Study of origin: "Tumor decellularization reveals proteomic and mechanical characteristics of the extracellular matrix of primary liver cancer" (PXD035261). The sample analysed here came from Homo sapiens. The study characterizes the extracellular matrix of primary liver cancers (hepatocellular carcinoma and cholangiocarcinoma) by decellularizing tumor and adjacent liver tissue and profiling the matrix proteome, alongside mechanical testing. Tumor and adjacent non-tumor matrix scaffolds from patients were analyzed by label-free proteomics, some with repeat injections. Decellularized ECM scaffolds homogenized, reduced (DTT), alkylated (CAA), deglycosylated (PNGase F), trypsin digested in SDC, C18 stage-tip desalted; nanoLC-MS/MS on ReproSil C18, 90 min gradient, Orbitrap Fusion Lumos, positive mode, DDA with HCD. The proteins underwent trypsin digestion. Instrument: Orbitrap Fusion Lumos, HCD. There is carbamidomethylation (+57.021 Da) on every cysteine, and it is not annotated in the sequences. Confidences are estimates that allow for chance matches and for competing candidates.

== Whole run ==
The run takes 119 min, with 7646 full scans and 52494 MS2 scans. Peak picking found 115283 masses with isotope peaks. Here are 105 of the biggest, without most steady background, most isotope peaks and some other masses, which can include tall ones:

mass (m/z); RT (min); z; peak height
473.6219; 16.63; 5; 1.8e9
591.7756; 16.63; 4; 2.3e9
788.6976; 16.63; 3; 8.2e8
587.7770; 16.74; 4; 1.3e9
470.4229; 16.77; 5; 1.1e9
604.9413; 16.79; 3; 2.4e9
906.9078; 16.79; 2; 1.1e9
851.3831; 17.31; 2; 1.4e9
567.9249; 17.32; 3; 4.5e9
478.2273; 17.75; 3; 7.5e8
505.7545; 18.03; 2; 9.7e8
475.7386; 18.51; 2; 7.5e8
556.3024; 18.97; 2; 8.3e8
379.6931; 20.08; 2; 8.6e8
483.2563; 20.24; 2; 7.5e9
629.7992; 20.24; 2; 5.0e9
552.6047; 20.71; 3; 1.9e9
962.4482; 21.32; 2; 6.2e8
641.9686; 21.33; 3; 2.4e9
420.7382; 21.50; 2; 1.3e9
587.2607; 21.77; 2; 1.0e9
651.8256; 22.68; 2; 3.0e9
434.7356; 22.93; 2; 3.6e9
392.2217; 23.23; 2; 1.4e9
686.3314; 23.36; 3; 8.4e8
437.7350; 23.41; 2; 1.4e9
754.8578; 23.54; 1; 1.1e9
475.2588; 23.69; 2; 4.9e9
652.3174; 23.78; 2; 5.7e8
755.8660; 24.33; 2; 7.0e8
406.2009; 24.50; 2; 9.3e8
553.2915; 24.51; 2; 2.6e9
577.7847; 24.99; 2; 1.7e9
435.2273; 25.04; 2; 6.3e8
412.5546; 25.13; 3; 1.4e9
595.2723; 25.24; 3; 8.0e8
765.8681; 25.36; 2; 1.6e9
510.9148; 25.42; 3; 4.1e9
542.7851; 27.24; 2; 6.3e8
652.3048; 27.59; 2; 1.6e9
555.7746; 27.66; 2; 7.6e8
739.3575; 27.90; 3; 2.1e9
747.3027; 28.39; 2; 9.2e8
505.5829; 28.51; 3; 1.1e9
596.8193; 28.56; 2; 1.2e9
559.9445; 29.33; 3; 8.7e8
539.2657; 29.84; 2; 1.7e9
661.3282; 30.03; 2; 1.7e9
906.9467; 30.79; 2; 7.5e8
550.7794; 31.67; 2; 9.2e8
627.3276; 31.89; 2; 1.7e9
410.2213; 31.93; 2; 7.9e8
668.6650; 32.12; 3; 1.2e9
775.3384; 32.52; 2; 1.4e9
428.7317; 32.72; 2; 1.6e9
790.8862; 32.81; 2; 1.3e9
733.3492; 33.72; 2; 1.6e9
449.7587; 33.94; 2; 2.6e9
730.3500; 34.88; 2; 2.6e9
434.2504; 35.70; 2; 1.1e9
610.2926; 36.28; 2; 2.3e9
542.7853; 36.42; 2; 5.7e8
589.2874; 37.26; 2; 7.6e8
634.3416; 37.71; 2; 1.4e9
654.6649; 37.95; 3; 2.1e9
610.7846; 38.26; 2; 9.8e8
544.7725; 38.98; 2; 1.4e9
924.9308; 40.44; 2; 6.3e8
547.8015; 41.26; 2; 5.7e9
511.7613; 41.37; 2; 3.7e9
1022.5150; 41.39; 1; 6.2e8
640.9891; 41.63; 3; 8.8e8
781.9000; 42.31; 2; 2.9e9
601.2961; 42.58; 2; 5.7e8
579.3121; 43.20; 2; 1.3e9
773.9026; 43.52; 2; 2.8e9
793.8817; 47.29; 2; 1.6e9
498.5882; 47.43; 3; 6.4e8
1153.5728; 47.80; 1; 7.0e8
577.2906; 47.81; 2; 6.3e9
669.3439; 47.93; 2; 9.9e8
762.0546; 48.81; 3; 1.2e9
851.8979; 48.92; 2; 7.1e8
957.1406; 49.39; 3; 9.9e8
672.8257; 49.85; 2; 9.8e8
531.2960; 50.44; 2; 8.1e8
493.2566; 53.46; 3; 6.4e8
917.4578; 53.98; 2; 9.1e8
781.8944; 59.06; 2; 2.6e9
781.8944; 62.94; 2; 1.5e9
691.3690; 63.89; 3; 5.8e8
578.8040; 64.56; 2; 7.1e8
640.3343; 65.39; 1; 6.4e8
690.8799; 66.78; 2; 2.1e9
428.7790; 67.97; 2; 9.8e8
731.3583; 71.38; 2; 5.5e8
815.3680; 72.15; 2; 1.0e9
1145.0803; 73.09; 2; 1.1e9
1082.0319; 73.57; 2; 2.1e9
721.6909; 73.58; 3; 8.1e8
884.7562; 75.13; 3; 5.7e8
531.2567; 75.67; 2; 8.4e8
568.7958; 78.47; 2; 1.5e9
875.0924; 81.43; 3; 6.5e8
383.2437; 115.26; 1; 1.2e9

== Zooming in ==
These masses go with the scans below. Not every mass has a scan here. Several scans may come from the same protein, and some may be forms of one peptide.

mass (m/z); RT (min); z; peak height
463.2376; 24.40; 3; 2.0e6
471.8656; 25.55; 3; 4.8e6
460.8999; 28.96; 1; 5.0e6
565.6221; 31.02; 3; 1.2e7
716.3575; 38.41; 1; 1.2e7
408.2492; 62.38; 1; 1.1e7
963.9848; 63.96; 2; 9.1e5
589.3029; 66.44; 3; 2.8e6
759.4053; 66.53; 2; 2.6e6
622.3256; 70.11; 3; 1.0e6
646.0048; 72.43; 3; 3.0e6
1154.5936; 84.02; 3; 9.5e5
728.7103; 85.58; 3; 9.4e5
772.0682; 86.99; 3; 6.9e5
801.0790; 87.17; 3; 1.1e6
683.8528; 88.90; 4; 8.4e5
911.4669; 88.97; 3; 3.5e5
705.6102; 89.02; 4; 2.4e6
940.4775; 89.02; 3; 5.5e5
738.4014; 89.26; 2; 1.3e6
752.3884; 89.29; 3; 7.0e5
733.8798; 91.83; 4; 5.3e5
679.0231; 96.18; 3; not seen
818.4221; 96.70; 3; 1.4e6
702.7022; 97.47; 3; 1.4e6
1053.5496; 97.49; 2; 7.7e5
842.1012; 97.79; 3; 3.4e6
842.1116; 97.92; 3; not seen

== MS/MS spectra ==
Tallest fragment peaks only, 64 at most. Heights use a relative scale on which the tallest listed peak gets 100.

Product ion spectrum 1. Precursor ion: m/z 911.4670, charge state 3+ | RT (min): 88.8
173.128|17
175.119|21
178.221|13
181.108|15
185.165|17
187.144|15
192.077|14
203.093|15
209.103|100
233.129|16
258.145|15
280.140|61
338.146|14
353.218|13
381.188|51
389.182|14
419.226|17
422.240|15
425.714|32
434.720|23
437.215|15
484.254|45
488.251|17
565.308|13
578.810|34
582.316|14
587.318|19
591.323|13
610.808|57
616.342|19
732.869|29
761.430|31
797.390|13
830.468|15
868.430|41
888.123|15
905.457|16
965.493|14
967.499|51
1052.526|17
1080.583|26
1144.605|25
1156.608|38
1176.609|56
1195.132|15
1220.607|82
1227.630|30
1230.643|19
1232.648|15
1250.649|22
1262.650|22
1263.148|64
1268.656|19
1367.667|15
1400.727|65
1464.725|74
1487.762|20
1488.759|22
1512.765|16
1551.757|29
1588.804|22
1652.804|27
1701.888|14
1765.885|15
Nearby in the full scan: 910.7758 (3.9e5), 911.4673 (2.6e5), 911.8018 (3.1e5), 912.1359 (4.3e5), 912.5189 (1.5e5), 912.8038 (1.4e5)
Matched peaks:
y1 +R: 175.119
y3 +FD: 437.215
y4 +K: 565.308
y6 +PV: 761.430
y8 +GM(+15.99): 965.493
y9 +S: 1052.526
y11 +PA: 1220.607
y11 2+: 610.808
y12 +F: 1367.667
y13 +P: 1464.725
y13 2+: 732.869
y14 +S: 1551.757
y15 +T: 1652.804
y16 +L: 1765.885
y22 2+: 1176.609
y24 2+ +AT: 1262.650
b2 +AH: 209.103
b3 +A: 280.140
b4 +T: 381.188
b8: 797.390
b9 +A: 868.430
b9 2+: 434.720
b10 +V: 967.499
b10 2+: 484.254
b11 +L: 1080.583
b12 2+ +T: 591.323
b13 +S: 1268.656
y11-CH4SO: 1156.608
y11-CH4SO 2+: 578.810
y13-CH4SO: 1400.727
y14-CH4SO: 1487.762
y15-CH4SO: 1588.804
y16-CH4SO: 1701.888
y22-CH4SO 2+: 1144.605
y24-CH4SO 2+: 1230.643
b9-H2O 2+: 425.714
b12-H2O 2+: 582.316
b13-H2O: 1250.649
a2: 181.108
parent-H2O 3+: 905.457
internal-FTAV: 419.226
internal-PAFTA: 488.251
internal-PVKFD: 587.318
y14-CH4SO isotope: 1488.759
Match: AHATPAFTAVLTSPFPASGM(+15.99)PVKFDR (secure, 98%)
Protein: Collagen alpha-2(VIII) chain (COL8A2, P25067)

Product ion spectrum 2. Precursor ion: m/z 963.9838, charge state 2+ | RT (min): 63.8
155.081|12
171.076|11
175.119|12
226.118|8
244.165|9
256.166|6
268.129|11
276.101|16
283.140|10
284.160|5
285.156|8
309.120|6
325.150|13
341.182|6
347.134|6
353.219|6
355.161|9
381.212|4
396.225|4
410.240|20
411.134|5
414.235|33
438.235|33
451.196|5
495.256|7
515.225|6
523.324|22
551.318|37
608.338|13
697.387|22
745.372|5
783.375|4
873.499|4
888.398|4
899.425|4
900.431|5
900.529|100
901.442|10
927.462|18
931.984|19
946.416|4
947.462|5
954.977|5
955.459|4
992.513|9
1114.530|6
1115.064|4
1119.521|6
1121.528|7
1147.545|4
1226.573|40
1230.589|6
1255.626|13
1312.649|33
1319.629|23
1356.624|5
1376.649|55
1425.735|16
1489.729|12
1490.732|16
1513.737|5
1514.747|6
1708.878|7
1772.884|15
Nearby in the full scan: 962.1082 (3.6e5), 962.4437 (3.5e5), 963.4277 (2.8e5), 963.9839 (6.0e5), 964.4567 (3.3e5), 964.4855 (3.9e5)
Matched peaks:
y2 +PK: 244.165
y4 +P(+15.99)G: 414.235
y7 +P(+15.99)GL: 697.387
y9 +GM(+15.99): 901.442
y11 +GY: 1121.528
y13 +PT: 1319.629
y14 +G: 1376.649
y15 +I: 1489.729
y15 2+: 745.372
y18 +P(+15.99)GL: 1772.884
b2 +GP: 155.081
b3 +P(+15.99): 268.129
b4 +G: 325.150
b5 +L: 438.235
b6 +I: 551.318
b7 +G: 608.338
b13: 1230.589
b16 +P(+15.99)GL: 1513.737
y3-NH3: 284.160
y4-H2O: 396.225
y13-CH4SO: 1255.626
y14-CH4SO: 1312.649
y15-CH4SO: 1425.735
y18-CH4SO: 1708.878
a5: 410.240
a6: 523.324
parent-CH4SO 2+: 931.984
parent-H2O 2+: 954.977
internal-GLP(+15.99)G: 341.182
internal-PP(+15.99)GL: 381.212
y15 isotope: 1490.732
b16 isotope: 1514.747
Match: GPP(+15.99)GLIGPTGYGM(+15.99)P(+15.99)GLP(+15.99)GPK (favoured, 75%)
Protein: Collagen alpha-2(VIII) chain (COL8A2, P25067), if the peptide is right

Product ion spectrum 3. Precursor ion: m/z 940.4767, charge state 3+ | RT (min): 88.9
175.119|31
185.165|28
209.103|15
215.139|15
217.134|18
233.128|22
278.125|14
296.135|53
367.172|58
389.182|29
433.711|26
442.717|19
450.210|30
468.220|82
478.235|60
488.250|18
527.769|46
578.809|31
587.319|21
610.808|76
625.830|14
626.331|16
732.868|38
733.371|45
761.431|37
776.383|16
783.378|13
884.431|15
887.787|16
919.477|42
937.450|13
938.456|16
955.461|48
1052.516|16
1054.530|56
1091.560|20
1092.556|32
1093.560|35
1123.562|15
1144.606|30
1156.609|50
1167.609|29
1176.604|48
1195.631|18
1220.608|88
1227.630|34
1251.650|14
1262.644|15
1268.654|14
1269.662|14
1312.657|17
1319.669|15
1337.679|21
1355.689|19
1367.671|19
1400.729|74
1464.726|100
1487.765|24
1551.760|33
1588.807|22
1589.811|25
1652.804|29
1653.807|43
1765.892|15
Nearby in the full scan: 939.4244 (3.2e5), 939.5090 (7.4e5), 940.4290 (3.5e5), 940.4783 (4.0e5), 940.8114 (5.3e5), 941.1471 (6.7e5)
Relative to scan 1, the neutral mass is about 87.03 Da heavier. Recurring here: that scan's y12, y13, y13 2+, y14, y15, y16, y22 2+ and y24 2+. Moved by the same mass: scan 1's b2 to 296.135 (b3 here), b3 to 367.172 (b4 here), b4 to 468.220 (b5 here), b8 to 884.431 (b9 here), b9 to 955.461 (b10 here).
Matched peaks:
y1 +R: 175.119
y6: 761.431
y9 +SGM(+15.99): 1052.516
y10 +A: 1123.562
y11 +P: 1220.608
y11 2+: 610.808
y12 +F: 1367.671
y13 +P: 1464.726
y13 2+: 732.868
y14 +S: 1551.760
y14 2+: 776.383
y15 +T: 1652.804
y16 +L: 1765.892
y20 2+: 1092.556
y22 2+ +PA: 1176.604
y24 2+ +AT: 1262.644
y25 3+ +H: 887.787
b3 +SAH: 296.135
b4 +A: 367.172
b5 +T: 468.220
b8 +PAF: 783.378
b9 +T: 884.431
b9 2+: 442.717
b10 +A: 955.461
b10 2+: 478.235
b11 +V: 1054.530
b11 2+: 527.769
b12 +L: 1167.609
b13 +T: 1268.654
b14 +S: 1355.689
y11-CH4SO: 1156.609
y11-CH4SO 2+: 578.809
y13-CH4SO: 1400.729
y14-CH4SO: 1487.765
y15-CH4SO: 1588.807
y22-CH4SO 2+: 1144.606
b3-H2O: 278.125
b5-H2O: 450.210
b9-H2O 2+: 433.711
b10-H2O: 937.450
b13-H2O 2+: 625.830
b14-H2O: 1337.679
internal-AH: 209.103
internal-LT: 215.139
internal-PAFTA: 488.250
internal-PVKFD: 587.319
b13-H2O 2+ isotope: 626.331
y13 2+ isotope: 733.371
b13 isotope: 1269.662
y15-CH4SO isotope: 1589.811
y15 isotope: 1653.807
Match: SAHATPAFTAVLTSPFPASGM(+15.99)PVKFDR (secure, 98%)
Protein: Collagen alpha-2(VIII) chain (COL8A2, P25067)

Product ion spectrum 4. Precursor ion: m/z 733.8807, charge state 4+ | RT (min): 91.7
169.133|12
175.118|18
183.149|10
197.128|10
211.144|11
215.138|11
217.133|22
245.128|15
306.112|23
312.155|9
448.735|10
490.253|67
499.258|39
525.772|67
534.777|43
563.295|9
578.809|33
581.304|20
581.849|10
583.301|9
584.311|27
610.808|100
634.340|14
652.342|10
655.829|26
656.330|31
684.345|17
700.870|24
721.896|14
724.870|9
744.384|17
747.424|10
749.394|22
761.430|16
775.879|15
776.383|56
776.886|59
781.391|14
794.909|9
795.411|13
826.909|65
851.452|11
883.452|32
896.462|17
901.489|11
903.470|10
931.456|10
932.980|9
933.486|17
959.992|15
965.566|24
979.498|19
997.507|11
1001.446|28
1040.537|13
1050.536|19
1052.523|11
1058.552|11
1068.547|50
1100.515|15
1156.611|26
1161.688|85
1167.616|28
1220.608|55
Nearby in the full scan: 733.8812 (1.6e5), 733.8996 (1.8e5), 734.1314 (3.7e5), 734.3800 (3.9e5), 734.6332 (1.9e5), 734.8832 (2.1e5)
Against scan 3, the neutral mass is about 113.09 Da heavier. The peaks in common include scan 3's y1, y6, y9, y11, y11 2+ and y14 2+. Shifted by that mass, divided by the ion's charge: scan 3's b5 to 581.304 (b6 here), b8 to 896.462 (b9 here), b9 to 997.507 (b10 here), b9 2+ to 499.258 (b10 2+ here), b10 to 1068.547 (b11 here).
Matched peaks:
y1 +R: 175.118
y6: 761.430
y9 +SGM(+15.99): 1052.523
y11 +PA: 1220.608
y11 2+: 610.808
y12 2+ +F: 684.345
y14 2+ +SP: 776.383
y15 2+ +T: 826.909
y16 2+ +L: 883.452
y17 2+ +V: 932.980
b6: 581.304
b8 +PA: 749.394
b9 +F: 896.462
b9 2+: 448.735
b10 +T: 997.507
b10 2+: 499.258
b11 +A: 1068.547
b11 2+: 534.777
b12 +V: 1167.616
b12 2+: 584.311
y8-CH4SO: 901.489
y11-CH4SO: 1156.611
y11-CH4SO 2+: 578.809
y12-CH4SO 2+: 652.342
y14-CH4SO 2+: 744.384
y15-CH4SO 2+: 794.909
y16-CH4SO 2+: 851.452
y18-NH3 2+: 959.992
b6-H2O: 563.295
b10-H2O: 979.498
b10-H2O 2+: 490.253
b11-H2O: 1050.536
b11-H2O 2+: 525.772
internal-PV-CO: 169.133
internal-PV: 197.128
internal-LT: 215.138
internal-PF-CO: 217.133
internal-PF: 245.128
y14 2+ isotope: 776.886
y15-CH4SO 2+ isotope: 795.411
y17 2+ isotope: 933.486
Match: LSAHATPAFTAVLTSPFPASGM(+15.99)PVKFDR (probable, 85%)
Protein: Collagen alpha-2(VIII) chain (COL8A2, P25067)

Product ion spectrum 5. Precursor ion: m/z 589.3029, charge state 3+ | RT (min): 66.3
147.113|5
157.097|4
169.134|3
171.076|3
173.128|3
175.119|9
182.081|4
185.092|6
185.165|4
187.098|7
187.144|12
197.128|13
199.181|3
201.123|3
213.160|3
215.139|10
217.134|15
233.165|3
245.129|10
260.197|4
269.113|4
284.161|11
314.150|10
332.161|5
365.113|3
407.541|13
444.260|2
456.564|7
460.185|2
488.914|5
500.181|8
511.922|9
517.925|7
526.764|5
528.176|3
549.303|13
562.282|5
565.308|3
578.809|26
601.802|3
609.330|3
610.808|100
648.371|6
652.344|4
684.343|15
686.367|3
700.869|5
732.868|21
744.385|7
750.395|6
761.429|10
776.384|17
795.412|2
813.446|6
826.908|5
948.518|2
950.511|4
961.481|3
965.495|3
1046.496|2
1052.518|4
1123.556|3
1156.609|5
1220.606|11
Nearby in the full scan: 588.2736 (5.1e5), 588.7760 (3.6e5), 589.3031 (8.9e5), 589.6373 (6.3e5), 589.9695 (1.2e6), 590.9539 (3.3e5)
Against scan 1, this peptide measures about 966.49 Da lighter. Recurring here: that scan's y1, y4, y6, y8, y9, y11, y11 2+ and y13 2+.
Matched peaks:
y1 +R: 175.119
y4 +KFD: 565.308
y6 +PV: 761.429
y8 +GM(+15.99): 965.495
y9 +S: 1052.518
y9 2+: 526.764
y10 +A: 1123.556
y10 2+: 562.282
y11 +P: 1220.606
y11 2+: 610.808
y12 2+ +F: 684.343
y13 2+ +P: 732.868
y13 3+: 488.914
y14 2+ +S: 776.384
y14 3+: 517.925
y15 2+ +T: 826.908
b2 +LT: 215.139
y11-CH4SO: 1156.609
y11-CH4SO 2+: 578.809
y11-H2O 2+: 601.802
y12-CH4SO 2+: 652.344
y13-CH4SO 2+: 700.869
y14-CH4SO 2+: 744.385
b2-H2O: 197.128
b3-H2O: 284.161
a2: 187.144
internal-SP-CO: 157.097
internal-SP: 185.092
internal-PF-CO: 217.134
internal-PF: 245.129
internal-SPF-H2O: 314.150
internal-SPF: 332.161
internal-PASGM(+15.99): 460.185
Match: LTSPFPASGM(+15.99)PVKFDR (secure, 99%)
Protein: Collagen alpha-2(VIII) chain (COL8A2, P25067)

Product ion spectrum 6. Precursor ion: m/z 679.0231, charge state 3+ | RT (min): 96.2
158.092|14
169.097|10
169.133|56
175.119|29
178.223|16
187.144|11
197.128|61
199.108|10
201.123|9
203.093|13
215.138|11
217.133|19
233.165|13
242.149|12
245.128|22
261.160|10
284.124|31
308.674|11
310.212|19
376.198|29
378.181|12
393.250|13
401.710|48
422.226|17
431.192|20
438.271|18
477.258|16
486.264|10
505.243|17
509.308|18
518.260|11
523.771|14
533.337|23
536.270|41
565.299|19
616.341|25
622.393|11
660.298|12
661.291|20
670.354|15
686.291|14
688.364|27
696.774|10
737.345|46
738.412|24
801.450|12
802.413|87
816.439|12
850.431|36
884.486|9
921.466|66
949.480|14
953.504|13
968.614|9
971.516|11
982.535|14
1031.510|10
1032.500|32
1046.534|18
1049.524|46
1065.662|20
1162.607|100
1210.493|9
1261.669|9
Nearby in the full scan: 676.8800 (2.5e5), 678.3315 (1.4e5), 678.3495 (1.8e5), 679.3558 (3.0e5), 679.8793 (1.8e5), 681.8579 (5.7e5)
Matched peaks:
y8: 802.413
y8 2+: 401.710
y9 +F: 949.480
y10 +P: 1046.534
y10 2+: 523.771
b2 +TP: 199.108
b5 +AFT: 518.260
b7 +AV: 688.364
b8 +L: 801.450
y8-CH4SO: 738.412
y10-CH4SO: 982.535
b7-H2O: 670.354
b9-H2O: 884.486
b10-H2O: 971.516
a3: 242.149
Match: TPAFTAVLTSPFPASGM(+15.99)PVK (uncertain, 55%); else TPAFTAVLTSPFP(+15.99)ASGMPVK (outside chance, 15%); else TPAFTAVLTSPFPASGMP(+15.99)VK (outside chance, 15%)
Same sequence; the site is what is uncertain.
Protein: Collagen alpha-2(VIII) chain (COL8A2, P25067)

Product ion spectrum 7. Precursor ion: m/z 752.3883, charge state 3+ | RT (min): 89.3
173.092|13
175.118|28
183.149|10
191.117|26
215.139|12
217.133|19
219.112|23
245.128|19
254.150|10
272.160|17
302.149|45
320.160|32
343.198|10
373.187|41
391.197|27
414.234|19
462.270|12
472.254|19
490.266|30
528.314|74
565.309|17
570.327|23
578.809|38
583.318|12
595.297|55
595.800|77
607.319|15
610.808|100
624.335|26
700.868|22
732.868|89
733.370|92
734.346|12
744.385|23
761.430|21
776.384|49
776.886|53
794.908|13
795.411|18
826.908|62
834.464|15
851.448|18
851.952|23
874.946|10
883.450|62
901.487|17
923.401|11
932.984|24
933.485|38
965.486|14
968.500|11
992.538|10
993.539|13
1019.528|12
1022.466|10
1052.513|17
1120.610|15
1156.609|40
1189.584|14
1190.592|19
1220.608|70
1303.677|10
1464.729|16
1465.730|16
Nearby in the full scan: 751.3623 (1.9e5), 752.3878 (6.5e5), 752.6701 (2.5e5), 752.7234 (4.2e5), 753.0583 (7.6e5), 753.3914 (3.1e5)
Relative to scan 1, this peptide measures about 477.24 Da lighter. Shared peaks include that scan's y4, y6, y8, y9, y11, y11 2+, y13 and y13 2+. Moved by the same mass: that scan's b8 to 320.160 (b3 here), b9 to 391.197 (b4 here), b10 to 490.266 (b5 here).
Matched peaks:
y1 +R: 175.118
y4 +KFD: 565.309
y6 +PV: 761.430
y8 +GM(+15.99): 965.486
y9 +S: 1052.513
y11 +PA: 1220.608
y11 2+: 610.808
y13 +PF: 1464.729
y13 2+: 732.868
y14 2+ +S: 776.384
y15 2+ +T: 826.908
y16 2+ +L: 883.450
y17 2+ +V: 932.984
y18 2+ +A: 968.500
b2 +AF: 219.112
b3 +T: 320.160
b4 +A: 391.197
b5 +V: 490.266
y8-CH4SO: 901.487
y11-CH4SO: 1156.609
y11-CH4SO 2+: 578.809
y12-CH4SO: 1303.677
y13-CH4SO 2+: 700.868
y14-CH4SO 2+: 744.385
y15-CH4SO 2+: 794.908
y16-CH4SO 2+: 851.448
b3-H2O: 302.149
b4-H2O: 373.187
b5-H2O: 472.254
a2: 191.117
a5: 462.270
internal-TA: 173.092
internal-LT: 215.139
internal-PF-CO: 217.133
internal-PF: 245.128
internal-TAV-H2O: 254.150
internal-TAV: 272.160
y13 2+ isotope: 733.370
y14 2+ isotope: 776.886
y15-CH4SO 2+ isotope: 795.411
y16-CH4SO 2+ isotope: 851.952
y17 2+ isotope: 933.485
y13 isotope: 1465.730
Match: AFTAVLTSPFPASGM(+15.99)PVKFDR (secure, 98%)
Protein: Collagen alpha-2(VIII) chain (COL8A2, P25067)

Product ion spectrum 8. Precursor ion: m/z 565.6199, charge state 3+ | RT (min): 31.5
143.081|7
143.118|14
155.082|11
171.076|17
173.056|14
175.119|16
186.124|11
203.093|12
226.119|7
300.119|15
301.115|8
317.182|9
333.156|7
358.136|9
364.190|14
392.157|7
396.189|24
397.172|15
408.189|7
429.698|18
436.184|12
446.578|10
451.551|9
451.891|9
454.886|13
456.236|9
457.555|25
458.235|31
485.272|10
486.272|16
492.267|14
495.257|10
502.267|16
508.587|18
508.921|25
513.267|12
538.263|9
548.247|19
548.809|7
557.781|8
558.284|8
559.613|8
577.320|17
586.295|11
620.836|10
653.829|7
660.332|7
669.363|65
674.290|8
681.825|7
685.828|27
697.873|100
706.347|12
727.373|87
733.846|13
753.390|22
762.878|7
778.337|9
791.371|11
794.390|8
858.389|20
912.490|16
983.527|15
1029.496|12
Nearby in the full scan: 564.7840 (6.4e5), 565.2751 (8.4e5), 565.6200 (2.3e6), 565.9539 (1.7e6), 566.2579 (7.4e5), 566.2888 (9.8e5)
Matched peaks:
y1 +R: 175.119
y4 +PGE: 458.235
y7 +P(+15.99)GV: 727.373
y7 2+: 364.190
y9 +GK: 912.490
y10 +A: 983.527
y10 2+: 492.267
y11 2+ +L: 548.809
y12 2+ +G: 577.320
y13 2+ +S: 620.836
y14 2+ +P: 669.363
y15 2+ +G: 697.873
b2 +GD: 173.056
b3 +Q: 301.115
b4 +G: 358.136
y16-NH3 2+: 753.390
parent-H2O 3+: 559.613
internal-P(+15.99)G-CO: 143.081
internal-GP: 155.082
internal-P(+15.99)G: 171.076
internal-GK: 186.124
Match: GDQGPSGLAGKP(+15.99)GVPGER (favoured, 70%)
Protein: Collagen alpha-2(VIII) chain (COL8A2, P25067), if the peptide is right

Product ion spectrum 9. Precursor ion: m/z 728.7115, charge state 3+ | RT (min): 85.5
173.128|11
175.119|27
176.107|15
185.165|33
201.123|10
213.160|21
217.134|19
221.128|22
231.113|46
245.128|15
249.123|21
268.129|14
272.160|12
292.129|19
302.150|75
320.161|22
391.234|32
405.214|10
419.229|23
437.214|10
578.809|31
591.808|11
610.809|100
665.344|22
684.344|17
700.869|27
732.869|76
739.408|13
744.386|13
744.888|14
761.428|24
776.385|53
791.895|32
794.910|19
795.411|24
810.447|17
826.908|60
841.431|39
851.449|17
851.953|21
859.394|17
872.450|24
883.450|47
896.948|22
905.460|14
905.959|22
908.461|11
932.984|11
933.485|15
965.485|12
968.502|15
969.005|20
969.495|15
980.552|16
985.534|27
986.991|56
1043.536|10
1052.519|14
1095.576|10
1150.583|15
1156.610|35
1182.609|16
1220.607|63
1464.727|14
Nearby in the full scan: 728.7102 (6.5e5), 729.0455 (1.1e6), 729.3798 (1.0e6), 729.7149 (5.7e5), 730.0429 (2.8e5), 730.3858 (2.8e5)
Compared with scan 7, the neutral mass is about 71.03 Da lighter. Shared peaks include scan 7's y11 2+, y13, y13 2+, y14 2+, y15 2+, y16 2+, y17 2+ and y18 2+. Shifted by that mass: scan 7's b3 to 249.123 (b2 here), b4 to 320.161 (b3 here), b5 to 419.229 (b4 here).
Matched peaks:
y1 +R: 175.119
y3 +FD: 437.214
y6 +PVK: 761.428
y7 +M(+15.99): 908.461
y8 +G: 965.485
y9 +S: 1052.519
y11 +PA: 1220.607
y11 2+: 610.809
y12 2+ +F: 684.344
y13 +P: 1464.727
y13 2+: 732.869
y14 2+ +S: 776.385
y15 2+ +T: 826.908
y16 2+ +L: 883.450
y17 2+ +V: 932.984
y18 2+ +A: 968.502
b2 +FT: 249.123
b3 +A: 320.161
b4 +V: 419.229
y11-CH4SO: 1156.610
y11-CH4SO 2+: 578.809
y13-CH4SO 2+: 700.869
y14-CH4SO 2+: 744.386
y15-CH4SO 2+: 794.910
y16-CH4SO 2+: 851.449
b2-H2O: 231.113
b3-H2O: 302.150
a2: 221.128
a4: 391.234
internal-VL-CO: 185.165
internal-VL: 213.160
internal-PF-CO: 217.134
internal-PF: 245.128
internal-TAV: 272.160
y14-CH4SO 2+ isotope: 744.888
y15-CH4SO 2+ isotope: 795.411
y16-CH4SO 2+ isotope: 851.953
y17 2+ isotope: 933.485
y18 2+ isotope: 969.005
Match: FTAVLTSPFPASGM(+15.99)PVKFDR (secure, 98%)
Protein: Collagen alpha-2(VIII) chain (COL8A2, P25067)

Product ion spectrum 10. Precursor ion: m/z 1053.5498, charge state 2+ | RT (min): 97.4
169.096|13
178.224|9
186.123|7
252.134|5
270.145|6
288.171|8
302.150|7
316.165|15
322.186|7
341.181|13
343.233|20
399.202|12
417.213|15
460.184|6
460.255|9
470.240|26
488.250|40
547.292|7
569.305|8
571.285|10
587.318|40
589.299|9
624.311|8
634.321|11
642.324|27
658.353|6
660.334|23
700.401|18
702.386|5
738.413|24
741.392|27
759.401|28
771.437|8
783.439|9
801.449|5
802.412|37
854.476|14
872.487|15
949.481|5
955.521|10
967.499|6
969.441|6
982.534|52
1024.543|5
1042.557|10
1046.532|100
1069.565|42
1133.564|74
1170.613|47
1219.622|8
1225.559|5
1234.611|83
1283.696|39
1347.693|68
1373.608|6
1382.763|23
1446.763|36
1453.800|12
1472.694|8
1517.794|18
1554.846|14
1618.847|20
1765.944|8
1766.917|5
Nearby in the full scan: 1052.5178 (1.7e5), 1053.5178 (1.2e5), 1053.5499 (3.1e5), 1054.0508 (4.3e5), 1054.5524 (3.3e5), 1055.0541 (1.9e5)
Matched peaks:
y3 +PVK: 343.233
y5 +GM(+15.99): 547.292
y6 +S: 634.321
y8 +PA: 802.412
y9 +F: 949.481
y10 +P: 1046.532
y11 +S: 1133.564
y12 +T: 1234.611
y13 +L: 1347.693
y14 +V: 1446.763
y15 +A: 1517.794
y16 +T: 1618.847
y19 2+ +PAF: 967.499
b3 +ATP: 270.145
b4 +A: 341.181
b5 +F: 488.250
b6 +T: 589.299
b7 +A: 660.334
b8 +V: 759.401
b9 +L: 872.487
y8-CH4SO: 738.413
y10-CH4SO: 982.534
y11-CH4SO: 1069.565
y12-CH4SO: 1170.613
y13-CH4SO: 1283.696
y14-CH4SO: 1382.763
y15-CH4SO: 1453.800
y16-CH4SO: 1554.846
b3-H2O: 252.134
b5-H2O: 470.240
b6-H2O: 571.285
b7-H2O: 642.324
b8-H2O: 741.392
b9-H2O: 854.476
b10-H2O: 955.521
b11-H2O: 1042.557
a5: 460.255
internal-PA: 169.096
internal-PAF: 316.165
internal-TPAF: 417.213
internal-PASGM(+15.99): 460.184
internal-PAFTAV: 587.318
Match: ATPAFTAVLTSPFPASGM(+15.99)PVK (secure, 98%)
Protein: Collagen alpha-2(VIII) chain (COL8A2, P25067)

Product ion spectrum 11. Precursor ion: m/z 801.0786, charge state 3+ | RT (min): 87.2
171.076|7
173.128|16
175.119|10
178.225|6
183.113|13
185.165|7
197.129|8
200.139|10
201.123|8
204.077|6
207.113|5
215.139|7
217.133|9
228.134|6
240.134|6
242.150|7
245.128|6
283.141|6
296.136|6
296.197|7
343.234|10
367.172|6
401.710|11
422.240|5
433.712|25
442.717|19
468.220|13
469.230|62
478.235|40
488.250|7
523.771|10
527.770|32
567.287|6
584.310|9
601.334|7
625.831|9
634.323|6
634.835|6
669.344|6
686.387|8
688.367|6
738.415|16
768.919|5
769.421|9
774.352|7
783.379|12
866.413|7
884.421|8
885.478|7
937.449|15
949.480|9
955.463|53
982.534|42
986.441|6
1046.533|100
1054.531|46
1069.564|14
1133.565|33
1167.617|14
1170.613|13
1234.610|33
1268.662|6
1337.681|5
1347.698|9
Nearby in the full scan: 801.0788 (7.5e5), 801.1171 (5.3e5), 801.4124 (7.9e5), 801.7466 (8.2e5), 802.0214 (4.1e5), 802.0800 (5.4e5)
Against scan 10, this peptide measures about 295.13 Da heavier. The peaks in common include scan 10's y3, y6, y9, y10, y11, y12 and y13. Moved by the same mass: scan 10's b5 to 783.379 (b8 here), b6 to 884.421 (b9 here), b7 to 955.463 (b10 here), b8 to 1054.531 (b11 here), b9 to 1167.617 (b12 here).
Matched peaks:
y3 +PVK: 343.234
y6 +SGM(+15.99): 634.323
y8 2+ +PA: 401.710
y9 +F: 949.480
y10 +P: 1046.533
y10 2+: 523.771
y11 +S: 1133.565
y11 2+: 567.287
y12 +T: 1234.610
y13 +L: 1347.698
b3 +SAH: 296.136
b4 +A: 367.172
b5 +T: 468.220
b6 2+ +P: 283.141
b8 +AF: 783.379
b9 +T: 884.421
b9 2+: 442.717
b10 +A: 955.463
b10 2+: 478.235
b11 +V: 1054.531
b11 2+: 527.770
b12 +L: 1167.617
b12 2+: 584.310
b13 +T: 1268.662
b13 2+: 634.835
y8-CH4SO: 738.415
y9-CH4SO: 885.478
y10-CH4SO: 982.534
y11-CH4SO: 1069.564
y12-CH4SO: 1170.613
b9-H2O: 866.413
b9-H2O 2+: 433.712
b10-H2O: 937.449
b10-H2O 2+: 469.230
b13-H2O 2+: 625.831
b14-H2O: 1337.681
b14-H2O 2+: 669.344
internal-PV: 197.129
internal-LT: 215.139
internal-PF-CO: 217.133
internal-PF: 245.128
internal-PAFTA: 488.250
Match: SAHATPAFTAVLTSPFPASGM(+15.99)PVK (probable, 95%)
Protein: Collagen alpha-2(VIII) chain (COL8A2, P25067)

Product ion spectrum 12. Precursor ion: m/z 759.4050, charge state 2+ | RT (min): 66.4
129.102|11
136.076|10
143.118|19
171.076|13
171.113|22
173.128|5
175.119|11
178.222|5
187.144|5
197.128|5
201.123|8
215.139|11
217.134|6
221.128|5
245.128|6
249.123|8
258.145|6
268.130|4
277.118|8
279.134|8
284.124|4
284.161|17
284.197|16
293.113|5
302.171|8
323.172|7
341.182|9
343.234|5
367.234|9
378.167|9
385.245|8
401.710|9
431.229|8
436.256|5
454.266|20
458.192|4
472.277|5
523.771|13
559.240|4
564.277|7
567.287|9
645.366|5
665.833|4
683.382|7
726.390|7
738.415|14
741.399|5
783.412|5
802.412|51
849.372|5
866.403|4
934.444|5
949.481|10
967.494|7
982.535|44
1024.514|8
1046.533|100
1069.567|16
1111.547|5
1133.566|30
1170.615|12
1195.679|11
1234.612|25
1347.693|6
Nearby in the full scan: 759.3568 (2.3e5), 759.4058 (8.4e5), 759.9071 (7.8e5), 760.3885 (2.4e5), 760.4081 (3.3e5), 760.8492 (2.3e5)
Relative to scan 10, this peptide measures about 588.29 Da lighter. The peaks in common include scan 10's y3, y8, y9, y10, y11, y12 and y13. Shifted by that mass: that scan's b8 to 171.113 (b2 here), b9 to 284.197 (b3 here).
Matched peaks:
y3 +PVK: 343.234
y8: 802.412
y8 2+: 401.710
y9 +F: 949.481
y10 +P: 1046.533
y10 2+: 523.771
y11 +S: 1133.566
y11 2+: 567.287
y12 +T: 1234.612
y13 +L: 1347.693
b2 +AV: 171.113
b3 +L: 284.197
b4 +T: 385.245
b5 +S: 472.277
y1-H2O: 129.102
y8-CH4SO: 738.415
y10-CH4SO: 982.535
y11-CH4SO: 1069.567
y12-CH4SO: 1170.615
y13-NH3 2+: 665.833
b4-H2O: 367.234
b5-H2O: 454.266
a2: 143.118
internal-LT-CO: 187.144
internal-PV: 197.128
internal-LT: 215.139
internal-PF-CO: 217.134
internal-PF: 245.128
internal-LTS-H2O: 284.161
internal-LTS: 302.171
Match: AVLTSPFPASGM(+15.99)PVK (favoured, 70%); else AVLTSPFP(+15.99)ASGMPVK (outside chance, 25%)
Same sequence; the site is what is uncertain.
Protein: Collagen alpha-2(VIII) chain (COL8A2, P25067)

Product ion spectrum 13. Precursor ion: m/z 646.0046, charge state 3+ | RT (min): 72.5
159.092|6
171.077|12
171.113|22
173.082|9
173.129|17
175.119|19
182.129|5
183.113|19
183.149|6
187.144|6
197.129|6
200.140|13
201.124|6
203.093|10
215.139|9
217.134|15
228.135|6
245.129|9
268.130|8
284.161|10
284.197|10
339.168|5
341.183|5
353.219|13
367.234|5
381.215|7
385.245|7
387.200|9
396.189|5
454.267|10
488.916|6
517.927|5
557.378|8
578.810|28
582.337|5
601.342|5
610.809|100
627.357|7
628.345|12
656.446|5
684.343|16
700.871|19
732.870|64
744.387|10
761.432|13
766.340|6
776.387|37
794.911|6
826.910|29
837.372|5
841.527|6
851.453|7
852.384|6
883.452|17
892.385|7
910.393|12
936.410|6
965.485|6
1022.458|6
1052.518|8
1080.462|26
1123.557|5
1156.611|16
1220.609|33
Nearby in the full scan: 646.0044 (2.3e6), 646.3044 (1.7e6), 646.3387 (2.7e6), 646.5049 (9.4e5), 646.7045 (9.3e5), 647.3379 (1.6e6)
Relative to scan 5, this peptide measures about 170.11 Da heavier. Recurring here: scan 5's y9, y10, y11, y11 2+, y12 2+, y13 2+, y14 2+ and y15 2+. Moved by the same mass: that scan's b2 to 385.245 (b4 here).
Matched peaks:
y1 +R: 175.119
y6: 761.432
y6 2+: 381.215
y8 +GM(+15.99): 965.485
y9 +S: 1052.518
y10 +A: 1123.557
y11 +P: 1220.609
y11 2+: 610.809
y12 2+ +F: 684.343
y13 2+ +P: 732.870
y14 2+ +S: 776.387
y15 2+ +T: 826.910
y16 2+ +L: 883.452
b2 +AV: 171.113
b3 +L: 284.197
b4 +T: 385.245
y11-CH4SO: 1156.611
y11-CH4SO 2+: 578.810
y13-CH4SO 2+: 700.871
y14-CH4SO 2+: 744.387
y15-CH4SO 2+: 794.911
y16-CH4SO 2+: 851.453
b4-H2O: 367.234
b5-H2O: 454.267
internal-LT-CO: 187.144
internal-PV: 197.129
internal-LT: 215.139
internal-PF-CO: 217.134
internal-PF: 245.129
Match: AVLTSPFPASGM(+15.99)PVKFDR (secure, 99%)
Protein: Collagen alpha-2(VIII) chain (COL8A2, P25067)

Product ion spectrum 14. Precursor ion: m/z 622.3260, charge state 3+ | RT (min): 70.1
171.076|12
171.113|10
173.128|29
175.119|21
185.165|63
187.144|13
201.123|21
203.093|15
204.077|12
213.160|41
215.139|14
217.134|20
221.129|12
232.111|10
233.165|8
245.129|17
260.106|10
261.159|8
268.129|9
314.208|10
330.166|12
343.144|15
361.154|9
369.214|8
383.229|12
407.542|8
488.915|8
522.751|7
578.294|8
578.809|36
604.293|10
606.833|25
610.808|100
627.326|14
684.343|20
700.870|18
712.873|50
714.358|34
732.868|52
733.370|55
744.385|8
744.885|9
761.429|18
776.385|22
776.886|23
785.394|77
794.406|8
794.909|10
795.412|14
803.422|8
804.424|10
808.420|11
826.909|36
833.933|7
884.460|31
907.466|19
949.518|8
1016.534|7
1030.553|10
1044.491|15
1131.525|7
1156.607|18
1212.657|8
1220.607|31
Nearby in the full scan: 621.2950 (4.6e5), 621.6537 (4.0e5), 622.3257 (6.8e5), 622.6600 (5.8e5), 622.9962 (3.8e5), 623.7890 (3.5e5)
Against scan 13, the neutral mass is about 71.04 Da lighter. Recurring here: scan 13's y1, y6, y11, y11 2+, y12 2+, y13 2+, y14 2+ and y15 2+. Shifted by that mass: that scan's b3 to 213.160 (b2 here), b4 to 314.208 (b3 here).
Matched peaks:
y1 +R: 175.119
y6: 761.429
y11: 1220.607
y11 2+: 610.808
y12 2+ +F: 684.343
y13 2+ +P: 732.868
y14 2+ +S: 776.385
y15 2+ +T: 826.909
b2 +VL: 213.160
b3 +T: 314.208
y11-CH4SO: 1156.607
y11-CH4SO 2+: 578.809
y13-CH4SO 2+: 700.870
y14-CH4SO 2+: 744.385
y15-CH4SO 2+: 794.909
b4-H2O: 383.229
a2: 185.165
y13 2+ isotope: 733.370
y14-CH4SO 2+ isotope: 744.885
y14 2+ isotope: 776.886
y15-CH4SO 2+ isotope: 795.412
Match: VLTSPFPASGM(+15.99)PVKFDR (favoured, 75%); else VLTSPFP(+15.99)ASGMPVKFDR (outside chance, 15%)
Same sequence; the site is what is uncertain.
Protein: Collagen alpha-2(VIII) chain (COL8A2, P25067)

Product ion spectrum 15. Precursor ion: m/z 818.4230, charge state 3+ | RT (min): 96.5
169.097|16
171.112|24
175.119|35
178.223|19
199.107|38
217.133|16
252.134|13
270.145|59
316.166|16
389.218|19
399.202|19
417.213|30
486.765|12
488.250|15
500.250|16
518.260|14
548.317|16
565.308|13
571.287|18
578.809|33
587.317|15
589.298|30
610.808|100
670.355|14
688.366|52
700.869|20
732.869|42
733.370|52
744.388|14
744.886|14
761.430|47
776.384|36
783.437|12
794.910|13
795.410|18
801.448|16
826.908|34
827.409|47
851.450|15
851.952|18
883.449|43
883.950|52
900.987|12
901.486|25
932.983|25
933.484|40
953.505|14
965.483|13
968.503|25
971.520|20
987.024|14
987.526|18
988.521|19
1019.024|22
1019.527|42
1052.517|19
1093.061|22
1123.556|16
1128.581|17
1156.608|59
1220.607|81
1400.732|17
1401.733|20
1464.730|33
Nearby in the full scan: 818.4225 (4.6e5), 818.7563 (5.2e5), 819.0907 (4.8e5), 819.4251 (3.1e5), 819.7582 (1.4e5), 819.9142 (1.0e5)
Against scan 7, the neutral mass is about 198.10 Da heavier. The peaks in common include that scan's y11 2+, y13, y13 2+, y14 2+, y15 2+, y16 2+, y17 2+ and y18 2+. Moved by the same mass: scan 7's b2 to 417.213 (b4 here), b3 to 518.260 (b5 here), b4 to 589.298 (b6 here), b5 to 688.366 (b7 here).
Matched peaks:
y1 +R: 175.119
y4 +KFD: 565.308
y6 +PV: 761.430
y8 +GM(+15.99): 965.483
y9 +S: 1052.517
y10 +A: 1123.556
y11 +P: 1220.607
y11 2+: 610.808
y13 +PF: 1464.730
y13 2+: 732.869
y14 2+ +S: 776.384
y15 2+ +T: 826.908
y16 2+ +L: 883.449
y17 2+ +V: 932.983
y18 2+ +A: 968.503
y19 2+ +T: 1019.024
b2 +TP: 199.107
b3 +A: 270.145
b4 +F: 417.213
b5 +T: 518.260
b6 +A: 589.298
b7 +V: 688.366
b8 +L: 801.448
b14: 1401.733
y8-CH4SO: 901.486
y9-CH4SO: 988.521
y11-CH4SO: 1156.608
y11-CH4SO 2+: 578.809
y13-CH4SO: 1400.732
y13-CH4SO 2+: 700.869
y14-CH4SO 2+: 744.388
y15-CH4SO 2+: 794.910
y16-CH4SO 2+: 851.450
y17-CH4SO 2+: 900.987
y19-CH4SO 2+: 987.024
b3-H2O: 252.134
b4-H2O: 399.202
b5-H2O: 500.250
b6-H2O: 571.287
b7-H2O: 670.355
b8-H2O: 783.437
b10-H2O: 971.520
a2: 171.112
a4: 389.218
internal-PA: 169.097
internal-PAF: 316.166
internal-PAFTA: 488.250
internal-PVKFD: 587.317
y13 2+ isotope: 733.370
y14-CH4SO 2+ isotope: 744.886
y15-CH4SO 2+ isotope: 795.410
y15 2+ isotope: 827.409
y16-CH4SO 2+ isotope: 851.952
y16 2+ isotope: 883.950
y17 2+ isotope: 933.484
y19-CH4SO 2+ isotope: 987.526
y19 2+ isotope: 1019.527
Match: TPAFTAVLTSPFPASGM(+15.99)PVKFDR (secure, 98%)
Protein: Collagen alpha-2(VIII) chain (COL8A2, P25067)

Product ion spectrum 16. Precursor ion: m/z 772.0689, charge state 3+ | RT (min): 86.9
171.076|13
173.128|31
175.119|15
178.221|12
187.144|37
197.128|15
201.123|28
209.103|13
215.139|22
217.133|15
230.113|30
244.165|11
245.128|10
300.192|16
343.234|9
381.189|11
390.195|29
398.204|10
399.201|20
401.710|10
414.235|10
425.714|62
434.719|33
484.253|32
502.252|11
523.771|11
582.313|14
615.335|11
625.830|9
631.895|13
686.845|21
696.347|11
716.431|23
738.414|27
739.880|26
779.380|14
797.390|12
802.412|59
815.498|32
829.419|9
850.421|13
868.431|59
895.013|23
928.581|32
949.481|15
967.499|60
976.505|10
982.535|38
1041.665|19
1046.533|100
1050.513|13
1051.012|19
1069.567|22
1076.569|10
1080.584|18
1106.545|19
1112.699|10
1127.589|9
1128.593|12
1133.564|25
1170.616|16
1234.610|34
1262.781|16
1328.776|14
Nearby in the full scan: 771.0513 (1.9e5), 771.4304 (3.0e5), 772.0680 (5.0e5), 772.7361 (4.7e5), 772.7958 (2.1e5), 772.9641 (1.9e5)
Relative to scan 11, this peptide measures about 87.03 Da lighter. Recurring here: that scan's y3, y8 2+, y9, y10, y10 2+, y11 and y12. Shifted by that mass, divided by the ion's charge: scan 11's b3 to 209.103 (b2 here), b5 to 381.189 (b4 here), b8 to 696.347 (b7 here), b9 to 797.390 (b8 here), b9 2+ to 399.201 (b8 2+ here).
Matched peaks:
y3 +PVK: 343.234
y8: 802.412
y8 2+: 401.710
y9 +F: 949.481
y10 +P: 1046.533
y10 2+: 523.771
y11 +S: 1133.564
y12 +T: 1234.610
b2 +AH: 209.103
b4 +AT: 381.189
b7 +PAF: 696.347
b8 +T: 797.390
b8 2+: 399.201
b9 +A: 868.431
b9 2+: 434.719
b10 +V: 967.499
b10 2+: 484.253
b11 +L: 1080.584
y8-CH4SO: 738.414
y10-CH4SO: 982.535
y11-CH4SO: 1069.567
y12-CH4SO: 1170.616
b8-H2O: 779.380
b8-H2O 2+: 390.195
b9-H2O: 850.421
b9-H2O 2+: 425.714
b12-H2O 2+: 582.313
b13-H2O 2+: 625.830
internal-LT-CO: 187.144
internal-PV: 197.128
internal-LT: 215.139
internal-PF-CO: 217.133
internal-PF: 245.128
Match: AHATPAFTAVLTSPFPASGM(+15.99)PVK (favoured, 75%); else AHATPAFTAVLTSPFP(+15.99)ASGMPVK (outside chance, 25%)
Same sequence; the site is what is uncertain.
Protein: Collagen alpha-2(VIII) chain (COL8A2, P25067)

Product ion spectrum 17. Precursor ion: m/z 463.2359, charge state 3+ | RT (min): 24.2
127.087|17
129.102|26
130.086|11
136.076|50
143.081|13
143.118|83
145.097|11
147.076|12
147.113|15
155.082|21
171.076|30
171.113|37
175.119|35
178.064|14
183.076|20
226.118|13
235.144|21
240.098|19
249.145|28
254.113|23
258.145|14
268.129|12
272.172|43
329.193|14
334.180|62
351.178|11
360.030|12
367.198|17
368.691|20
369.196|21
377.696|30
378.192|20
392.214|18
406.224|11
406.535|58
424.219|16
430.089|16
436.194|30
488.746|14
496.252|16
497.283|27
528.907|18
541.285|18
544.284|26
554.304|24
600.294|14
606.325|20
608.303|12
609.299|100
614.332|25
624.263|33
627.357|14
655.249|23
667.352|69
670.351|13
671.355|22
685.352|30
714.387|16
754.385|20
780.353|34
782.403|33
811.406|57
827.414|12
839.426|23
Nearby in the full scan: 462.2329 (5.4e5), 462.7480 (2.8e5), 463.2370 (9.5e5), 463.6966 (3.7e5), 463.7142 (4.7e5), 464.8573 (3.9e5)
Matched peaks:
y1 +K: 147.113
y5 2+: 258.145
y7 +P(+15.99)G: 685.352
y8 +P: 782.403
y9 +G: 839.426
y10 2+ +H: 488.746
y13 2+ +P(+15.99)GA: 609.299
y13 3+: 406.535
b2 +GL: 171.113
y1-H2O: 129.102
y1-NH3: 130.086
y13-H2O 2+: 600.294
a2: 143.118
internal-GPP(+15.99): 268.129
internal-P(+15.99)GAHG: 436.194
Match: GLP(+15.99)GAHGPP(+15.99)GPTGP(+15.99)K (outside chance, 35%); else GLP(+15.99)GAHGPP(+15.99)GP(+15.99)TGPK (outside chance, 35%)
Same sequence; the site is what is uncertain.
Protein: Collagen alpha-2(VIII) chain (COL8A2, P25067), if the peptide is right

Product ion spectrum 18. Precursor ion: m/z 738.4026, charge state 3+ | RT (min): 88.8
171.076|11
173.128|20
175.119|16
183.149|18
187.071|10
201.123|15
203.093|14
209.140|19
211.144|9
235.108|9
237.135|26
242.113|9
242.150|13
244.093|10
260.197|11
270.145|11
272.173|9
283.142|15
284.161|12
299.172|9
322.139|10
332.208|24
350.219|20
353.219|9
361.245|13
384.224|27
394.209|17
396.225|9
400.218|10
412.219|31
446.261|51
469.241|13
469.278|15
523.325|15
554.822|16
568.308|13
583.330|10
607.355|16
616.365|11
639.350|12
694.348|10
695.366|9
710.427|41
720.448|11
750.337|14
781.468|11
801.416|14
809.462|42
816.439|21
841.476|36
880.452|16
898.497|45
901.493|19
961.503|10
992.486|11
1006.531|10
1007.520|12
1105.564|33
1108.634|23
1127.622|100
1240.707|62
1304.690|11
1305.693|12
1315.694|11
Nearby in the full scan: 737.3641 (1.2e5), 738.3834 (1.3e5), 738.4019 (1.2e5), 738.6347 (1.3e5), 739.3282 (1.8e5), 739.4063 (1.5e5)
Matched peaks:
y2 +LK: 260.197
y8: 841.476
y9 +G: 898.497
y11 +PI: 1108.634
y11 2+: 554.822
y12 2+ +G: 583.330
y19 2+: 901.493
b3 +GPS: 242.113
b5 +GI: 412.219
b8 +P(+15.99)GL: 695.366
b10 +QG: 880.452
b13 +PAG: 1105.564
b15 +PI: 1315.694
b5-H2O: 394.209
a5: 384.224
internal-QGP: 283.142
internal-GIP(+15.99): 284.161
internal-GLQ: 299.172
internal-LQGP: 396.225
internal-P(+15.99)GLQG: 469.241
Match: GPSGIP(+15.99)GLQGPAGPIGP(+15.99)QGLP(+15.99)GLK (uncertain, 40%)
Protein: Collagen alpha-2(VIII) chain (COL8A2, P25067), if the peptide is right

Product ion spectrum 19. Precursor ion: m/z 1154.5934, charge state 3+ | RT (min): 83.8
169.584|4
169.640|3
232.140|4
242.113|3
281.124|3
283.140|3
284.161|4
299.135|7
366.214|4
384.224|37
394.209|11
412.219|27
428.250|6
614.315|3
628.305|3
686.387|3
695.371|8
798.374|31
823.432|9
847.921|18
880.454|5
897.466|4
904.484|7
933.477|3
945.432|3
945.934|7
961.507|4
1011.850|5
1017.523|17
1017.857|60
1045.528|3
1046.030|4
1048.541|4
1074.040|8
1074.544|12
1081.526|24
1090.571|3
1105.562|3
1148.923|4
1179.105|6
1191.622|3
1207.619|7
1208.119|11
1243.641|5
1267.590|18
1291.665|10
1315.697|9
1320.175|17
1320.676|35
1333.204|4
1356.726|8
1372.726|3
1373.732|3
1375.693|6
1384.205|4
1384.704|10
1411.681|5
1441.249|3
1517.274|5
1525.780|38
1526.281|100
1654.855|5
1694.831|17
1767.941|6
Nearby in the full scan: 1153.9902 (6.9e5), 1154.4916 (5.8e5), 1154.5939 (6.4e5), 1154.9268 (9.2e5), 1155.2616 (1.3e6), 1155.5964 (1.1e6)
Matched peaks: no ion series assigned
Match: unidentified

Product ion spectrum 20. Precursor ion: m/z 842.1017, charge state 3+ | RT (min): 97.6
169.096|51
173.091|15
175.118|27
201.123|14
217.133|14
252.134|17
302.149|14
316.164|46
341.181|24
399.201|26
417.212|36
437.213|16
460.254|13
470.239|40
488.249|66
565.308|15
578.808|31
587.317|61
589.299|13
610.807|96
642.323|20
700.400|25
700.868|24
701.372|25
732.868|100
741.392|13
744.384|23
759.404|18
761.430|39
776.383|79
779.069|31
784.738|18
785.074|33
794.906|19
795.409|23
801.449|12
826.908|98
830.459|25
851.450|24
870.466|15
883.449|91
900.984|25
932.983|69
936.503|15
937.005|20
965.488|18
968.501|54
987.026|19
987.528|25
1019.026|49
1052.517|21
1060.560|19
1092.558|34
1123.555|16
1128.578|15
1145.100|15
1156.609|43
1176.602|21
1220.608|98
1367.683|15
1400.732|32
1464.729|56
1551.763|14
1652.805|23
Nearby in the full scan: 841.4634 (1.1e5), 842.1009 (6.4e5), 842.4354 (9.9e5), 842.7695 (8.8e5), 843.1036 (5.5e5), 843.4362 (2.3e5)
Compared with scan 15, the neutral mass is about 71.04 Da heavier. The peaks in common include that scan's y13, y13 2+, y14 2+, y15 2+, y16 2+, y17 2+, y18 2+ and y19 2+. Shifted by that mass: that scan's b3 to 341.181 (b4 here), b4 to 488.249 (b5 here), b5 to 589.299 (b6 here), b7 to 759.404 (b8 here).
Matched peaks:
y1 +R: 175.118
y3 +FD: 437.213
y4 +K: 565.308
y6 +PV: 761.430
y8 +GM(+15.99): 965.488
y9 +S: 1052.517
y10 +A: 1123.555
y11 +P: 1220.608
y11 2+: 610.807
y12 +F: 1367.683
y13 +P: 1464.729
y13 2+: 732.868
y14 +S: 1551.763
y14 2+: 776.383
y15 +T: 1652.805
y15 2+: 826.908
y16 2+ +L: 883.449
y17 2+ +V: 932.983
y18 2+ +A: 968.501
y19 2+ +T: 1019.026
y20 2+ +F: 1092.558
y22 2+ +PA: 1176.602
y22 3+: 784.738
b2 +AT: 173.091
b4 +PA: 341.181
b5 +F: 488.249
b6 +T: 589.299
b8 +AV: 759.404
b11 +LTS: 1060.560
y11-CH4SO: 1156.609
y11-CH4SO 2+: 578.808
y13-CH4SO: 1400.732
y13-CH4SO 2+: 700.868
y14-CH4SO 2+: 744.384
y15-CH4SO 2+: 794.906
y16-CH4SO 2+: 851.450
y17-CH4SO 2+: 900.984
y18-CH4SO 2+: 936.503
y19-CH4SO 2+: 987.026
b3-H2O: 252.134
b5-H2O: 470.239
b7-H2O: 642.323
b8-H2O: 741.392
a5: 460.254
internal-PA: 169.096
internal-PAF: 316.164
internal-TPAF: 417.212
internal-PVKFD: 587.317
y13-CH4SO 2+ isotope: 701.372
y22 3+ isotope: 785.074
y15-CH4SO 2+ isotope: 795.409
y18-CH4SO 2+ isotope: 937.005
y19-CH4SO 2+ isotope: 987.528
Match: ATPAFTAVLTSPFPASGM(+15.99)PVKFDR (secure, 99%)
Protein: Collagen alpha-2(VIII) chain (COL8A2, P25067)

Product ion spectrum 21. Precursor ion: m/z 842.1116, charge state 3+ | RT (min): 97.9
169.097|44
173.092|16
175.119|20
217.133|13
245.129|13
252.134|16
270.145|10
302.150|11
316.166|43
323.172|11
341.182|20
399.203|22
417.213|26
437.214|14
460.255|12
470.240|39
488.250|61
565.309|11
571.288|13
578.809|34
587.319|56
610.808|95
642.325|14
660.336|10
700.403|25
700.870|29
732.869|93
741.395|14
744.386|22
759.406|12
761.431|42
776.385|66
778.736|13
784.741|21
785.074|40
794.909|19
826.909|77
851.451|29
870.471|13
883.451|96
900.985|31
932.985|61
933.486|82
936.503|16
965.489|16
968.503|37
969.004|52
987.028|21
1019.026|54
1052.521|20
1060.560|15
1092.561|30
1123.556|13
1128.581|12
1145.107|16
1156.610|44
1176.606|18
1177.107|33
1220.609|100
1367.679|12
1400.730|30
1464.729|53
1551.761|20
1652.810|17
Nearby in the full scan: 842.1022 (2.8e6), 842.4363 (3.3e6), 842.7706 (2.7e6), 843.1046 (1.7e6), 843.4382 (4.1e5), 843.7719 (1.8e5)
Same precursor as scan 20 and at about the same time. The peaks in common include that scan's y15 2+, y16 2+, y17 2+, y18 2+, y19 2+, y20 2+, y22 2+ and y22 3+.
Matched peaks:
y1 +R: 175.119
y3 +FD: 437.214
y4 +K: 565.309
y6 +PV: 761.431
y8 +GM(+15.99): 965.489
y9 +S: 1052.521
y10 +A: 1123.556
y11 +P: 1220.609
y11 2+: 610.808
y12 +F: 1367.679
y13 +P: 1464.729
y13 2+: 732.869
y14 +S: 1551.761
y14 2+: 776.385
y15 +T: 1652.810
y15 2+: 826.909
y16 2+ +L: 883.451
y17 2+ +V: 932.985
y18 2+ +A: 968.503
y19 2+ +T: 1019.026
y20 2+ +F: 1092.561
y22 2+ +PA: 1176.606
y22 3+: 784.741
b2 +AT: 173.092
b3 +P: 270.145
b4 +A: 341.182
b5 +F: 488.250
b7 +TA: 660.336
b8 +V: 759.406
b11 +LTS: 1060.560
y11-CH4SO: 1156.610
y11-CH4SO 2+: 578.809
y13-CH4SO: 1400.730
y13-CH4SO 2+: 700.870
y14-CH4SO 2+: 744.386
y15-CH4SO 2+: 794.909
y16-CH4SO 2+: 851.451
y17-CH4SO 2+: 900.985
y18-CH4SO 2+: 936.503
y19-CH4SO 2+: 987.028
b3-H2O: 252.134
b4-H2O: 323.172
b5-H2O: 470.240
b6-H2O: 571.288
b7-H2O: 642.325
b8-H2O: 741.395
a5: 460.255
internal-PA: 169.097
internal-PF-CO: 217.133
internal-PF: 245.129
internal-PAF: 316.166
internal-TPAF: 417.213
internal-PVKFD: 587.319
y22 3+ isotope: 785.074
y17 2+ isotope: 933.486
y18 2+ isotope: 969.004
y22 2+ isotope: 1177.107
Match: ATPAFTAVLTSPFPASGM(+15.99)PVKFDR (probable, 90%)
Protein: Collagen alpha-2(VIII) chain (COL8A2, P25067)

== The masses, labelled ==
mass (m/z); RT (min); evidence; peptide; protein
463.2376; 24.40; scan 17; GLP(+15.99)GAHGPP(+15.99)GPTGP(+15.99)K (only a guess); COL8A2, if the peptide is right
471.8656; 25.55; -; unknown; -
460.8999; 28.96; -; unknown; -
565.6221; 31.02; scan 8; GDQGPSGLAGKP(+15.99)GVPGER (uncertain); COL8A2, if the peptide is right
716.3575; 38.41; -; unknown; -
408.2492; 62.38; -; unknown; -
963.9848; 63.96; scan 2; GPP(+15.99)GLIGPTGYGM(+15.99)P(+15.99)GLP(+15.99)GPK (uncertain); COL8A2, if the peptide is right
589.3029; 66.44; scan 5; LTSPFPASGM(+15.99)PVKFDR; COL8A2
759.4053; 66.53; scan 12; AVLTSPFPASGM(+15.99)PVK (site uncertain); COL8A2
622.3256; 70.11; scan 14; VLTSPFPASGM(+15.99)PVKFDR (site uncertain); COL8A2
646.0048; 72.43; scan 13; AVLTSPFPASGM(+15.99)PVKFDR; COL8A2
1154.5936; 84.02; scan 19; unknown; -
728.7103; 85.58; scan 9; FTAVLTSPFPASGM(+15.99)PVKFDR; COL8A2
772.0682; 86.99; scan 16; AHATPAFTAVLTSPFPASGM(+15.99)PVK (site uncertain); COL8A2
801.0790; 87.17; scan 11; SAHATPAFTAVLTSPFPASGM(+15.99)PVK; COL8A2
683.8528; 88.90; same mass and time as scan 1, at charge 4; AHATPAFTAVLTSPFPASGM(+15.99)PVKFDR; COL8A2
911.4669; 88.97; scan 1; AHATPAFTAVLTSPFPASGM(+15.99)PVKFDR; COL8A2
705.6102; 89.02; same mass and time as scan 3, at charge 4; SAHATPAFTAVLTSPFPASGM(+15.99)PVKFDR; COL8A2
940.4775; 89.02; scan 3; SAHATPAFTAVLTSPFPASGM(+15.99)PVKFDR; COL8A2
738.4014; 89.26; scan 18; GPSGIP(+15.99)GLQGPAGPIGP(+15.99)QGLP(+15.99)GLK (only a guess); COL8A2, if the peptide is right
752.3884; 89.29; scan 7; AFTAVLTSPFPASGM(+15.99)PVKFDR; COL8A2
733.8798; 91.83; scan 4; LSAHATPAFTAVLTSPFPASGM(+15.99)PVKFDR; COL8A2
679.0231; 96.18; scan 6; TPAFTAVLTSPFPASGM(+15.99)PVK (site uncertain); COL8A2
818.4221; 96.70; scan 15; TPAFTAVLTSPFPASGM(+15.99)PVKFDR; COL8A2
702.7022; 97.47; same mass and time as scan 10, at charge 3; ATPAFTAVLTSPFPASGM(+15.99)PVK; COL8A2
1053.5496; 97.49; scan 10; ATPAFTAVLTSPFPASGM(+15.99)PVK; COL8A2
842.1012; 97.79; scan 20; ATPAFTAVLTSPFPASGM(+15.99)PVKFDR; COL8A2
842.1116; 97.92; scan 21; ATPAFTAVLTSPFPASGM(+15.99)PVKFDR; COL8A2

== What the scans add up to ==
- Scans 1, 3, 4, 5, 6, 7, 9, 10, 11, 12, 13, 14, 15, 16, 20 and 21: 15 peptides of Collagen alpha-2(VIII) chain (COL8A2, P25067). These scans cover residues 569-596 of its 703 residues. Scans 2, 8, 17 and 18 may belong here too.